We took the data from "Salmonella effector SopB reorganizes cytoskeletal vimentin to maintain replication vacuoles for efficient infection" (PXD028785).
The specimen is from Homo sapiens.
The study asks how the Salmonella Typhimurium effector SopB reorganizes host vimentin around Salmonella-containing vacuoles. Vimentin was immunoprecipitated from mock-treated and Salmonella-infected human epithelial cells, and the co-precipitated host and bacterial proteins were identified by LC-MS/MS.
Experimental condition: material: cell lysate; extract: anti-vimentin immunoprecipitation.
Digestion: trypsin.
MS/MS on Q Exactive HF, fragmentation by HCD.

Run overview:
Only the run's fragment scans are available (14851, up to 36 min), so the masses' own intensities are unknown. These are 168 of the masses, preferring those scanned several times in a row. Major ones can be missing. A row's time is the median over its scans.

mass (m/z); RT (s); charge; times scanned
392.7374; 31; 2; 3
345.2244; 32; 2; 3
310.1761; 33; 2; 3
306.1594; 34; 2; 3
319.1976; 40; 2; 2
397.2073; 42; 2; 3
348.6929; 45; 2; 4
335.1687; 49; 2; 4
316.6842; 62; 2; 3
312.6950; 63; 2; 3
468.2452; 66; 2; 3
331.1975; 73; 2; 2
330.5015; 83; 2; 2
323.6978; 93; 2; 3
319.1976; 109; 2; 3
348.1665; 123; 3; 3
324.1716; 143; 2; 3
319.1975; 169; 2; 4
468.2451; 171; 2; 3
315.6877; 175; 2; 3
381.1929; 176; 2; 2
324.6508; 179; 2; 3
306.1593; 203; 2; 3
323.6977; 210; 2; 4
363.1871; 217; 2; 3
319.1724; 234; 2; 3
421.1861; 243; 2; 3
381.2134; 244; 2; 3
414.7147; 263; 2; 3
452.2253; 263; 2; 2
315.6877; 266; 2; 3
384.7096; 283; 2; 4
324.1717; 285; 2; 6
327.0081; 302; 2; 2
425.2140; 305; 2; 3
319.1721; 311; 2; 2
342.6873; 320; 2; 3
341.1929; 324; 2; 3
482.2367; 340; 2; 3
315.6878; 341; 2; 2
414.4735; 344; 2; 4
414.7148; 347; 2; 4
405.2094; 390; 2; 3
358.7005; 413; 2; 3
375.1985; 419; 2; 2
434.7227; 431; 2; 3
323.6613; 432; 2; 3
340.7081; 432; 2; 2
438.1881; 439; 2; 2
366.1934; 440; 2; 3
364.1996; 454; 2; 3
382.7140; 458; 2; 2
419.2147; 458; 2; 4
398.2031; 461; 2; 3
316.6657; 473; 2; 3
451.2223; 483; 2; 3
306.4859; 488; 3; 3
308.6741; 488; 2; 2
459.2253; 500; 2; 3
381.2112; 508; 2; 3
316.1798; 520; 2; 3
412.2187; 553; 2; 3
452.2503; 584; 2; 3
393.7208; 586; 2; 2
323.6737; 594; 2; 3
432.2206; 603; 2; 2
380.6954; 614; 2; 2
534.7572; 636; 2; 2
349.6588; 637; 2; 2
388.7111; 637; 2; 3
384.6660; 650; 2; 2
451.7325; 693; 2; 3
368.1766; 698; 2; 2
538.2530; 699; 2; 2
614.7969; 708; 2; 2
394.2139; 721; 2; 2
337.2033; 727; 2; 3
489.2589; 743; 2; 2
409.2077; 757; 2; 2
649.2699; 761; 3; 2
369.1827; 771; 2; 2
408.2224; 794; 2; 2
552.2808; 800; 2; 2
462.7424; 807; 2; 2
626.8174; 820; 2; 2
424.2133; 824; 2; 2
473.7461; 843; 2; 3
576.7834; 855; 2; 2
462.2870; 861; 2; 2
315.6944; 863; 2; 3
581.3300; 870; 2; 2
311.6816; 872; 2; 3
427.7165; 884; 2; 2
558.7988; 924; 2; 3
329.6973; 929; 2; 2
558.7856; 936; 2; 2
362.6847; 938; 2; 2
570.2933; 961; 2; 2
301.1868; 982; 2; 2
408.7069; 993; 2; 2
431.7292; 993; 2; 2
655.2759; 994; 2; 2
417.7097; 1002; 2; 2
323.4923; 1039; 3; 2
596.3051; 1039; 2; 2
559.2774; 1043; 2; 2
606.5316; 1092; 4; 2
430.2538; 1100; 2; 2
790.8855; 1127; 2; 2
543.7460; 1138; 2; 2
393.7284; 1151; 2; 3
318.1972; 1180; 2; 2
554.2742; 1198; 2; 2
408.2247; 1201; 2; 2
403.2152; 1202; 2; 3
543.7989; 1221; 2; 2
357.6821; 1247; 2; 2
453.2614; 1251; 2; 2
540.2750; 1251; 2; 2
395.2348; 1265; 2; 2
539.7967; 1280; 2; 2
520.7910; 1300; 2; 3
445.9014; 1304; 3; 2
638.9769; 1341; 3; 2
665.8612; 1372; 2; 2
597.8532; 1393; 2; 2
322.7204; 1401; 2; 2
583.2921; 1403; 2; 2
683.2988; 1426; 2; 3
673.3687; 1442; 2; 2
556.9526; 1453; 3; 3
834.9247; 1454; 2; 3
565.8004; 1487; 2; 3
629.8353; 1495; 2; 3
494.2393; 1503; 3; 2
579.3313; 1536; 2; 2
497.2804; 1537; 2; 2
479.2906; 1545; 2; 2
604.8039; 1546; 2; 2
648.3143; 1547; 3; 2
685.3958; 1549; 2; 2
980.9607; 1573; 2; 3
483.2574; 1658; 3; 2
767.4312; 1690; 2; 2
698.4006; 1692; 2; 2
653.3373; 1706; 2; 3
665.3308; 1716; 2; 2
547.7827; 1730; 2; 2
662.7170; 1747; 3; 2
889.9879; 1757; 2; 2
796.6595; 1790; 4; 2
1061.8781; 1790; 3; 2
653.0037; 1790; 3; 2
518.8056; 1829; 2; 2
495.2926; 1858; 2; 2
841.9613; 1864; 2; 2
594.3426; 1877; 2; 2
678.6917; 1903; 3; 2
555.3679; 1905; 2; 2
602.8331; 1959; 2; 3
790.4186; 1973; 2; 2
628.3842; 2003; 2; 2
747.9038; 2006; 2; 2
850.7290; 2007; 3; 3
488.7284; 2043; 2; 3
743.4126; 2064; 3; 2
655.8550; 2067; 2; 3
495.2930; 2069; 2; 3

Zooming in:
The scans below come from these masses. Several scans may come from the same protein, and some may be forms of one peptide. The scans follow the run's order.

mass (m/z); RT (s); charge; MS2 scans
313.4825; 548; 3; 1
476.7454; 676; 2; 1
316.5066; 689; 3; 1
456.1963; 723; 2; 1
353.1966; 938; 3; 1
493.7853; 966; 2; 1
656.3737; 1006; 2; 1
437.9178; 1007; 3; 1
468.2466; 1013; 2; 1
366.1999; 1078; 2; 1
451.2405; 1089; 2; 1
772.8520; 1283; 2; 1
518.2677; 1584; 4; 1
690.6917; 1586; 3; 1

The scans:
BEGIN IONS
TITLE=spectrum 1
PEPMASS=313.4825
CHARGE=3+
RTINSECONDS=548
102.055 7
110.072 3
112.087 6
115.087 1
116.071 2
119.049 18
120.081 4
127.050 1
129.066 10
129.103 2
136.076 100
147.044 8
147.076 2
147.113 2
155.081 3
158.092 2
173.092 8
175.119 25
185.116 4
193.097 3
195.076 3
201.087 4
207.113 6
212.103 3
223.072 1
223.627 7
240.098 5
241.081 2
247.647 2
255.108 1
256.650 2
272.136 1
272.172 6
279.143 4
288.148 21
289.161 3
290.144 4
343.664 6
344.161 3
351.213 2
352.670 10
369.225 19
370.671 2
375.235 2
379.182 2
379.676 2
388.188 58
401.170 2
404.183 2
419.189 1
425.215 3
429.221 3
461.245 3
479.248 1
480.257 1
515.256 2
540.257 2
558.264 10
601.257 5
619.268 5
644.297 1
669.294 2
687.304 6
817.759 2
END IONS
Best hit: YAEERDR [very strong]
Protein: Myosin-9 (MYH9, P35579) (or a close relative)
Interpreted peaks:
E immonium: 102.055
R-NH3 immonium: 112.087
Y immonium: 136.076
y1-NH3: 158.092
internal AE-CO: 173.092
y1: 175.119
internal AE: 201.087
a2: 207.113
y3++: 223.627
y2-H2O: 272.136
y4-H2O++: 279.143
y4++: 288.148
y2: 290.144
y5-H2O++: 343.664
y5++: 352.670
y6-H2O++: 379.182
y6-NH3++: 379.676
y6++: 388.188
y3-NH3: 429.221
y4-NH3: 558.264
y5-NH3: 687.304

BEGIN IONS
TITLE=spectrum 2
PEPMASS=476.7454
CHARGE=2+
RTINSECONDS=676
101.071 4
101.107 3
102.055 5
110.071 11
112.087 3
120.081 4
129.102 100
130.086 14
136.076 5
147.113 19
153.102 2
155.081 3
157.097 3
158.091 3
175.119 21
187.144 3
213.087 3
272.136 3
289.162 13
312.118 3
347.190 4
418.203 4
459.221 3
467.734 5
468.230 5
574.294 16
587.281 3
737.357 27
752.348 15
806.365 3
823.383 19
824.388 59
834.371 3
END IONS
Best hit: KSYGVENR [very strong]
Protein: Retinoic acid-induced protein 3 (GPRC5A, Q8NFJ5)
Interpreted peaks:
a1: 101.107
E immonium: 102.055
R-NH3 immonium: 112.087
internal GV-CO: 129.102
Y immonium: 136.076
internal GV: 157.097
y1-NH3: 158.091
y1: 175.119
y2-NH3: 272.136
y2: 289.162
y3: 418.203
precursor-NH3++: 468.230
y5: 574.294
y6: 737.357
y7: 824.388

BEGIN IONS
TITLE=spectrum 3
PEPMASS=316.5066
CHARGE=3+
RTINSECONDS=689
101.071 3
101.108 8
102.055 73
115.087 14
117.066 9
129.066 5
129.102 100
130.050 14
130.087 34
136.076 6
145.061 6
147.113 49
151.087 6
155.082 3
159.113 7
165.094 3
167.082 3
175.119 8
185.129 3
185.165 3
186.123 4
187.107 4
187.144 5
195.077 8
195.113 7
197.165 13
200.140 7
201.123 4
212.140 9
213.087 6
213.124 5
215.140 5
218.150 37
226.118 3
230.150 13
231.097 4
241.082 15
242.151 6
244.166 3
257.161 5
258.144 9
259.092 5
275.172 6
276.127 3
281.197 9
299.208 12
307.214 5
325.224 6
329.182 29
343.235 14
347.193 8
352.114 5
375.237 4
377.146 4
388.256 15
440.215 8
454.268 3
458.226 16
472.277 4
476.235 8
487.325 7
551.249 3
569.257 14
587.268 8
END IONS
Best hit: KTLEEEAK [very strong]
Protein: Myosin-9 (MYH9, P35579)
Interpreted peaks:
a1: 101.108
E immonium: 102.055
y1-H2O: 129.102
y1-NH3: 130.087
y1: 147.113
y3-H2O++: 165.094
y2-H2O: 200.140
y2-NH3: 201.123
b2-H2O: 212.140
b2-NH3: 213.124
y2: 218.150
b2: 230.150
b3-H2O: 325.224
y3-H2O: 329.182
b3: 343.235
y3: 347.193
b4-H2O: 454.268
y4-H2O: 458.226
b4: 472.277
y4: 476.235
y5-H2O: 587.268

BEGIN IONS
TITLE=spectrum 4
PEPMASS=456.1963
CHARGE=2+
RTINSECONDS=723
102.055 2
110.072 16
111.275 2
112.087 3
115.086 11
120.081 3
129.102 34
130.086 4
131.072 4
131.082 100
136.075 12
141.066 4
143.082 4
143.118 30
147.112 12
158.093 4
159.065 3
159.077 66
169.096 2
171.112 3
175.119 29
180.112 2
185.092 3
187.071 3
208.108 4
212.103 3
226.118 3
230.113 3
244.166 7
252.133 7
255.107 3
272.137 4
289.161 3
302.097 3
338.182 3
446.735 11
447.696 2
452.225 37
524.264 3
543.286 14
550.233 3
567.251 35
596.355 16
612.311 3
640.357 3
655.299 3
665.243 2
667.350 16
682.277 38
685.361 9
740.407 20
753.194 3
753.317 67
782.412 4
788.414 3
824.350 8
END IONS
Best hit: SAADDYNR [very strong]
Protein: Sorting nexin-6 (SNX6, Q9UNH7)
Interpreted peaks:
R-NH3 immonium: 112.087
internal AA-CO: 115.086
a2: 131.082
Y immonium: 136.075
b2-H2O: 141.066
internal AA: 143.082
y1-NH3: 158.093
b2: 159.077
y1: 175.119
internal AD: 187.071
b3-H2O: 212.103
b3: 230.113
y2-NH3: 272.137
y2: 289.161
internal ADD: 302.097
y3: 452.225
y4: 567.251
y5: 682.277
y6: 753.317
y7: 824.350

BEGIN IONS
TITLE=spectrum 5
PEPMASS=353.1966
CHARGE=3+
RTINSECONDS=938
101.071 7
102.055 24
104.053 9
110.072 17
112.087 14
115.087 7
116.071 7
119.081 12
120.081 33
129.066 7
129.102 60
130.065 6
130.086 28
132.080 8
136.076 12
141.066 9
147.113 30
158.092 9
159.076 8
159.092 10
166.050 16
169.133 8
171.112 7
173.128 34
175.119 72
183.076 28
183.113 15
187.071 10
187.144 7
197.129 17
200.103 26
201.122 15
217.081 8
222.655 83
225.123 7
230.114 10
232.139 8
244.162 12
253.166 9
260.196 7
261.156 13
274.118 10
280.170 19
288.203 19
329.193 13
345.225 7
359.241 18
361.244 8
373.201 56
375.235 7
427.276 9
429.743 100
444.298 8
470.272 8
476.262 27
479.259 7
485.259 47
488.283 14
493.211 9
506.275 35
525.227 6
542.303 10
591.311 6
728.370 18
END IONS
Best hit: AQLGEDIRR [very strong]
Protein: Protein TFG (TFG, Q92734)
Interpreted peaks:
Q immonium: 101.071
E immonium: 102.055
R-NH3 immonium: 112.087
y1-NH3: 158.092
internal GE-CO: 159.076
internal LG: 171.112
y1: 175.119
b2-NH3: 183.076
internal GE: 187.071
b2: 200.103
y3++: 222.655
y4++: 280.170
y6++: 373.201
y3-NH3: 427.276
y7++: 429.743
y8-NH3++: 485.259
y4-NH3: 542.303
y6-NH3: 728.370

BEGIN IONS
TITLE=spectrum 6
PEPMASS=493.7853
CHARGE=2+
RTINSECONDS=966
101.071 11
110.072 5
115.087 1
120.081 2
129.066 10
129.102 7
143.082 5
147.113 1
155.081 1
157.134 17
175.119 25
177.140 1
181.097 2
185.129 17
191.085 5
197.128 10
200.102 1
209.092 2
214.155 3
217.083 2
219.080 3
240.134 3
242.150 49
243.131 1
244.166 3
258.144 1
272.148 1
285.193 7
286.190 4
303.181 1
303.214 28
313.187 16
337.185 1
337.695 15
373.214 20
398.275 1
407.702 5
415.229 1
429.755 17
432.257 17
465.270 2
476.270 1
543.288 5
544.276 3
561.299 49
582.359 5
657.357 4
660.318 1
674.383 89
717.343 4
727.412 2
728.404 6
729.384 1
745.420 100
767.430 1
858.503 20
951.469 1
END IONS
Best hit: GALALEEKR [very strong]
Protein: Myosin-9 (MYH9, P35579)
Interpreted peaks:
a2: 101.071
b2: 129.066
internal AL-CO: 157.134
y1: 175.119
internal AL: 185.129
a3: 214.155
internal EK-H2O: 240.134
b3: 242.150
internal EK: 258.144
y4-H2O++: 272.148
a4: 285.193
y2-NH3: 286.190
y2: 303.214
b4: 313.187
y5++: 337.695
y6++: 373.214
y3-NH3: 415.229
y7++: 429.755
y3: 432.257
y8++: 465.270
y4-H2O: 543.288
y4-NH3: 544.276
y4: 561.299
y5-NH3: 657.357
y5: 674.383
y6-H2O: 727.412
y6: 745.420
y7: 858.503

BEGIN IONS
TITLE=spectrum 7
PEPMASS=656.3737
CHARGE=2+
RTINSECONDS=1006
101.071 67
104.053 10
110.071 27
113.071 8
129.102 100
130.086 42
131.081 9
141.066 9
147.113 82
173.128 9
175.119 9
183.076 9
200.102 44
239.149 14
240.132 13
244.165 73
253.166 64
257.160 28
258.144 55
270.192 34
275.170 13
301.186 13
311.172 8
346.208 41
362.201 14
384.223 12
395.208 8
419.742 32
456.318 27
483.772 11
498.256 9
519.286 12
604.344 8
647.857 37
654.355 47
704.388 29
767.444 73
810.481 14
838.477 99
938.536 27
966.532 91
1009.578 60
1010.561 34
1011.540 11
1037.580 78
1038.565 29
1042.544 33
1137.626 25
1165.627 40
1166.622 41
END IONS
Best hit: LRPESALAQAQK [very strong]
Protein: Mitochondrial import receptor subunit TOM70 (TOMM70, O94826)
Interpreted peaks:
Q immonium: 101.071
y1-H2O: 129.102
y1-NH3: 130.086
y1: 147.113
internal AQ: 200.102
b2-NH3: 253.166
y2-H2O: 257.160
y2-NH3: 258.144
b2: 270.192
y2: 275.170
y3: 346.208
b7++: 384.223
b8++: 419.742
b9++: 483.772
internal PESAL: 498.256
b10++: 519.286
precursor-NH3++: 647.857
b6: 654.355
b7: 767.444
a8: 810.481
b8: 838.477
a9: 938.536
b9: 966.532
a10: 1009.578
b10: 1037.580
y10: 1042.544
b11: 1165.627
b11 M+1: 1166.622

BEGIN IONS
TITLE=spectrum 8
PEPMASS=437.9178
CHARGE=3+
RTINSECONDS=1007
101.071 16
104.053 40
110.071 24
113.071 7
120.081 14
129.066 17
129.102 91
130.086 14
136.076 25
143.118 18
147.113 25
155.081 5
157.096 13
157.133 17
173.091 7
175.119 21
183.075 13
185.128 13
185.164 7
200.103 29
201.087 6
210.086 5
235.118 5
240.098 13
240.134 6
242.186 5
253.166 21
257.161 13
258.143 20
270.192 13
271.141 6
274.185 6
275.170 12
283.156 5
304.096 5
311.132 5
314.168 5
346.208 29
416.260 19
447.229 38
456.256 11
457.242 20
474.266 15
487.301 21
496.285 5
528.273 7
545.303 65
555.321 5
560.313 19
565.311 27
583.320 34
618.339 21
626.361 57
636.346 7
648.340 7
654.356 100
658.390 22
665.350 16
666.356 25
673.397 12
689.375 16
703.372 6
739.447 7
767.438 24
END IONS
The same neutral mass as scan 7, in a different charge state and at about the same time. The peaks in common include scan 7's b2, b6, b7, y1, y2 and y3.
Best hit: LRPESALAQAQK [very strong]
Protein: Mitochondrial import receptor subunit TOM70 (TOMM70, O94826)
Interpreted peaks:
Q immonium: 101.071
y1-H2O: 129.102
y1-NH3: 130.086
y1: 147.113
internal AL-CO: 157.133
b3-H2O++: 175.119
internal AL: 185.128
internal AQ: 200.103
b4-NH3++: 240.134
b2-NH3: 253.166
y2-H2O: 257.161
y2-NH3: 258.143
b2: 270.192
internal AQA: 271.141
y2: 275.170
b5-H2O++: 283.156
y3: 346.208
y4-H2O: 456.256
y4-NH3: 457.242
y4: 474.266
b4: 496.285
y5-NH3: 528.273
y5: 545.303
a5: 555.321
b5-H2O: 565.311
b5: 583.320
a6: 626.361
b6-H2O: 636.346
b6: 654.356
y6: 658.390
a7: 739.447
b7: 767.438

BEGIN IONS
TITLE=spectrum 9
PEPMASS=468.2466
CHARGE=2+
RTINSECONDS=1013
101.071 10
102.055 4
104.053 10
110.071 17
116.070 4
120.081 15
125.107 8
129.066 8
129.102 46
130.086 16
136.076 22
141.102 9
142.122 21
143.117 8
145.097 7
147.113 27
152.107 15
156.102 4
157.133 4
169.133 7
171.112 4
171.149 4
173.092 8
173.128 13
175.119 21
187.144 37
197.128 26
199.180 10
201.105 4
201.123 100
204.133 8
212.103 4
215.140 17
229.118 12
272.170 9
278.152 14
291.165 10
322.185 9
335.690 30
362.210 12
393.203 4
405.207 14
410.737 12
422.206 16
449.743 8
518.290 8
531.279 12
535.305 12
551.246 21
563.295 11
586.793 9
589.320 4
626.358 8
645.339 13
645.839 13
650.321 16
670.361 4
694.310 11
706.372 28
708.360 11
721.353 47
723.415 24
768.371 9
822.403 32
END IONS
Best hit: LTAVEGSMK [very strong]
Protein: Enhancer of mRNA-decapping protein 4 (EDC4, Q6P2E9)
Interpreted peaks:
E immonium: 102.055
M immonium: 104.053
y1-H2O: 129.102
y1-NH3: 130.086
y1: 147.113
a2: 187.144
b2-H2O: 197.128
b2: 215.140
y2: 278.152
y4: 422.206
y5: 551.246
y6: 650.321
y7: 721.353
y8: 822.403
Probably mixed in: DISTLNSGK, 2+, precursor 467.74. Ions: y2 204.133, b2 229.118, y3 291.165, y4 405.207, y5 518.290, y7 706.372

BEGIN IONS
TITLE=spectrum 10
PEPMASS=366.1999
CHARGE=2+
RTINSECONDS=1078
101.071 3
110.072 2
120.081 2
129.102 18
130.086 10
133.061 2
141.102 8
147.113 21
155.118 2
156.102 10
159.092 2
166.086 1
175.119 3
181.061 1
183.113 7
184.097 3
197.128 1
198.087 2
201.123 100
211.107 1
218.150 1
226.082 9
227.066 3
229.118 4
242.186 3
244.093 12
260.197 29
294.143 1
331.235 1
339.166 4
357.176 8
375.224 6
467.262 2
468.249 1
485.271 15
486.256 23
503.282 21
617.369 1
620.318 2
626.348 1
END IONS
Best hit: DLGVEAK [weak]
Protein: Hamartin (TSC1, Q92574), if the peptide is right
Interpreted peaks:
y1-H2O: 129.102
y1-NH3: 130.086
y1: 147.113
a2: 201.123
b2-H2O: 211.107
y2: 218.150
b2: 229.118
internal GVEA: 357.176
y5-H2O: 485.271
y5-NH3: 486.256
y5: 503.282

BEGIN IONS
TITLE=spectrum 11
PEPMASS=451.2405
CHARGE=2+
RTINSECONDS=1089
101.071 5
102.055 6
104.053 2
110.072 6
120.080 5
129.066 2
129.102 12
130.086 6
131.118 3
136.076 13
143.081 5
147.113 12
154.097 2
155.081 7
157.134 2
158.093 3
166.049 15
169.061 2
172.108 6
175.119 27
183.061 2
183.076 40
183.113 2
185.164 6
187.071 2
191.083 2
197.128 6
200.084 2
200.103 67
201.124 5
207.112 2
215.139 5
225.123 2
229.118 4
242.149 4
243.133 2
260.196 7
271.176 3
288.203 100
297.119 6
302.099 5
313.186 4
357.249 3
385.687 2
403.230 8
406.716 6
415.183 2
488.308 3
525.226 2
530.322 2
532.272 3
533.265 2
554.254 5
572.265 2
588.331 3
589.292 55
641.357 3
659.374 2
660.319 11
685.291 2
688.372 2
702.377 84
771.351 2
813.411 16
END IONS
Best hit: AQLGEDIR [very strong]
Protein: Protein TFG (TFG, Q92734)
Interpreted peaks:
Q immonium: 101.071
E immonium: 102.055
y1-NH3: 158.093
internal GE-H2O: 169.061
a2: 172.108
y1: 175.119
b2-NH3: 183.076
internal GE: 187.071
b2: 200.103
internal DI-CO: 201.124
internal DI: 229.118
internal QL: 242.149
y2-NH3: 271.176
y2: 288.203
internal GED: 302.099
b3: 313.186
y3: 403.230
y7-H2O++: 406.716
internal LGED: 415.183
y4: 532.272
y5-NH3: 572.265
y5: 589.292
y6: 702.377
y7-NH3: 813.411

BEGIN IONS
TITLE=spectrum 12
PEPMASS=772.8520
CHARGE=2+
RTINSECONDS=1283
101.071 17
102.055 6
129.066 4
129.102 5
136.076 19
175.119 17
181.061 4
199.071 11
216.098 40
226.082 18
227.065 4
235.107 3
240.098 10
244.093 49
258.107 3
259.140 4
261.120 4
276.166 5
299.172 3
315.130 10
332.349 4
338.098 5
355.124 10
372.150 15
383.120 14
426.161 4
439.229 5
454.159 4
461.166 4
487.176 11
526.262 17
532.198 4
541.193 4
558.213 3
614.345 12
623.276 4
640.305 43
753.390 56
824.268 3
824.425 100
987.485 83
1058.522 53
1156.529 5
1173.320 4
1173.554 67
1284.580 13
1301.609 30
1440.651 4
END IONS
Best hit: NEQDAYAINSYTR [very strong]
Protein: Acetyl-CoA acetyltransferase, mitochondrial (ACAT1, P24752)
Interpreted peaks:
Q immonium: 101.071
E immonium: 102.055
Y immonium: 136.076
y1: 175.119
a2: 216.098
b2-H2O: 226.082
b2-NH3: 227.065
internal AY: 235.107
internal EQ-H2O: 240.098
b2: 244.093
internal EQ: 258.107
y2-NH3: 259.140
y2: 276.166
internal AIN: 299.172
internal QDA: 315.130
b3-NH3: 355.124
b3: 372.150
y3: 439.229
b4: 487.176
y4: 526.262
b5-NH3: 541.193
b5: 558.213
y5-NH3: 623.276
y5: 640.305
y6: 753.390
y7: 824.425
y8: 987.485
y9: 1058.522
y10-NH3: 1156.529
y10: 1173.554
y11-NH3: 1284.580
y11: 1301.609

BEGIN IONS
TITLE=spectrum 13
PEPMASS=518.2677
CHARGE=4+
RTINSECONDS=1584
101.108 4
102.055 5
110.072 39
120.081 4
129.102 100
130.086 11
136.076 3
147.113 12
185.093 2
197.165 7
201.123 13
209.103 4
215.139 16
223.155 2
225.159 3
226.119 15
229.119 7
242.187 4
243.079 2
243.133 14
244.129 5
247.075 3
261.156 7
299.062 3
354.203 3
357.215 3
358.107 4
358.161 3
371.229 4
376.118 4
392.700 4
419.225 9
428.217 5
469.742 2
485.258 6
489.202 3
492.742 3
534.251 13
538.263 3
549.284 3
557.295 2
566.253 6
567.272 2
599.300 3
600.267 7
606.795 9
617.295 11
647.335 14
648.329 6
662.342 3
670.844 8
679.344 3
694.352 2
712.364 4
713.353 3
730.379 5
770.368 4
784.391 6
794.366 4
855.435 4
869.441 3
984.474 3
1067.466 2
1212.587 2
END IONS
Best hit: KLEMDLKDLEAHIDSANK [very strong]
Protein: Myosin-9 (MYH9, P35579)
Interpreted peaks:
a1: 101.108
E immonium: 102.055
H immonium: 110.072
y1-H2O: 129.102
y1-NH3: 130.086
y1: 147.113
internal DL-CO: 201.123
internal AH: 209.103
internal LE-CO: 215.139
b2-NH3: 225.159
internal DL: 229.119
b2: 242.187
internal LE: 243.133
y2-NH3: 244.129
internal MD: 247.075
y2: 261.156
b3-NH3: 354.203
internal DLK: 357.215
internal EMD-H2O: 358.107
internal DLE: 358.161
b3: 371.229
internal EMD: 376.118
y7++: 392.700
y4: 419.225
y8++: 428.217
y13+++: 485.258
internal LEMD: 489.202
y9++: 492.742
y5: 534.251
y10++: 549.284
b5-NH3: 600.267
y11++: 606.795
b5: 617.295
y6: 647.335
y12++: 670.844
b12++: 712.364
b6-NH3: 713.353
b6: 730.379
y7: 784.391
y8: 855.435
y9: 984.474
y11: 1212.587

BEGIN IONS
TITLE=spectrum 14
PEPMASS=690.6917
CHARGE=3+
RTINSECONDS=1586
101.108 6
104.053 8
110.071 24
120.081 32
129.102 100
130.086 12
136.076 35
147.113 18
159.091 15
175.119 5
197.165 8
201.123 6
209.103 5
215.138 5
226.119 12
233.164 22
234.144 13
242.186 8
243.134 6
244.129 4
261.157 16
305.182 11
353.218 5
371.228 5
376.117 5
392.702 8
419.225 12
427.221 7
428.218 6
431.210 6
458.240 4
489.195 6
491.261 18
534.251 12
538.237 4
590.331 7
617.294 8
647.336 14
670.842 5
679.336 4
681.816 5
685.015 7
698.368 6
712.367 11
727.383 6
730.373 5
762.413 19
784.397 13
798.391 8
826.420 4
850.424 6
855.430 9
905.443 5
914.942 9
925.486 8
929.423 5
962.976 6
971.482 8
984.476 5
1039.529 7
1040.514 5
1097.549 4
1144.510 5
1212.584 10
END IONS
The same neutral mass as scan 13, in a different charge state and at about the same time. Shared peaks include that scan's y6, y7, y7++, y8, y8++, y9, y11 and y12++.
Best hit: KLEMDLKDLEAHIDSANK [very strong]
Protein: Myosin-9 (MYH9, P35579)
Interpreted peaks:
a1: 101.108
M immonium: 104.053
H immonium: 110.071
y1-H2O: 129.102
y1-NH3: 130.086
y1: 147.113
internal AH: 209.103
internal LE-CO: 215.138
b2: 242.186
internal LE: 243.134
y2-NH3: 244.129
y2: 261.157
b3-H2O: 353.218
b3: 371.228
internal EMD: 376.117
y7++: 392.702
y4: 419.225
y8++: 428.218
y5: 534.251
b5: 617.294
y6: 647.336
y12++: 670.842
precursor-NH3+++: 685.015
b12++: 712.367
y13++: 727.383
b6: 730.373
y7: 784.397
b14++: 826.420
y15++: 850.424
y8: 855.430
b16++: 905.443
y16++: 914.942
y17-NH3++: 962.976
y17++: 971.482
y9: 984.476
y10: 1097.549
y11: 1212.584

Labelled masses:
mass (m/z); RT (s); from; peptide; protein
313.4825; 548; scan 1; YAEERDR; MYH9 (or a close relative)
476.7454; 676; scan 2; KSYGVENR; GPRC5A
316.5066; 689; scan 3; KTLEEEAK; MYH9
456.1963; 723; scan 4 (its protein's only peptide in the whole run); SAADDYNR; SNX6 (rests on one peptide)
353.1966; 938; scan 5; AQLGEDIRR; TFG
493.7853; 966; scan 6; GALALEEKR; MYH9
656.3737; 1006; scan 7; LRPESALAQAQK; TOMM70
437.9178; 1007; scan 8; LRPESALAQAQK; TOMM70
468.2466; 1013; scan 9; LTAVEGSMK; EDC4
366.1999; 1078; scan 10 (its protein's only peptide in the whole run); DLGVEAK (uncertain); TSC1, if the peptide is right (rests on one peptide)
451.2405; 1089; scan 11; AQLGEDIR; TFG
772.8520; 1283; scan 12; NEQDAYAINSYTR; ACAT1
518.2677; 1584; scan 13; KLEMDLKDLEAHIDSANK; MYH9
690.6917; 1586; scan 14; KLEMDLKDLEAHIDSANK; MYH9

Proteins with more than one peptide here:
- Scans 1, 3, 6, 13 and 14: 4 peptides of Myosin-9 (MYH9, P35579). These scans cover residues 1174-1181, 1460-1466, 1614-1631 and 1717-1725 of its 1960 residues. 1 of the peptides could also come from a close relative.
- Scans 5 and 11: 2 peptides of Protein TFG (TFG, Q92734). These scans cover residues 15-23 of its 400 residues.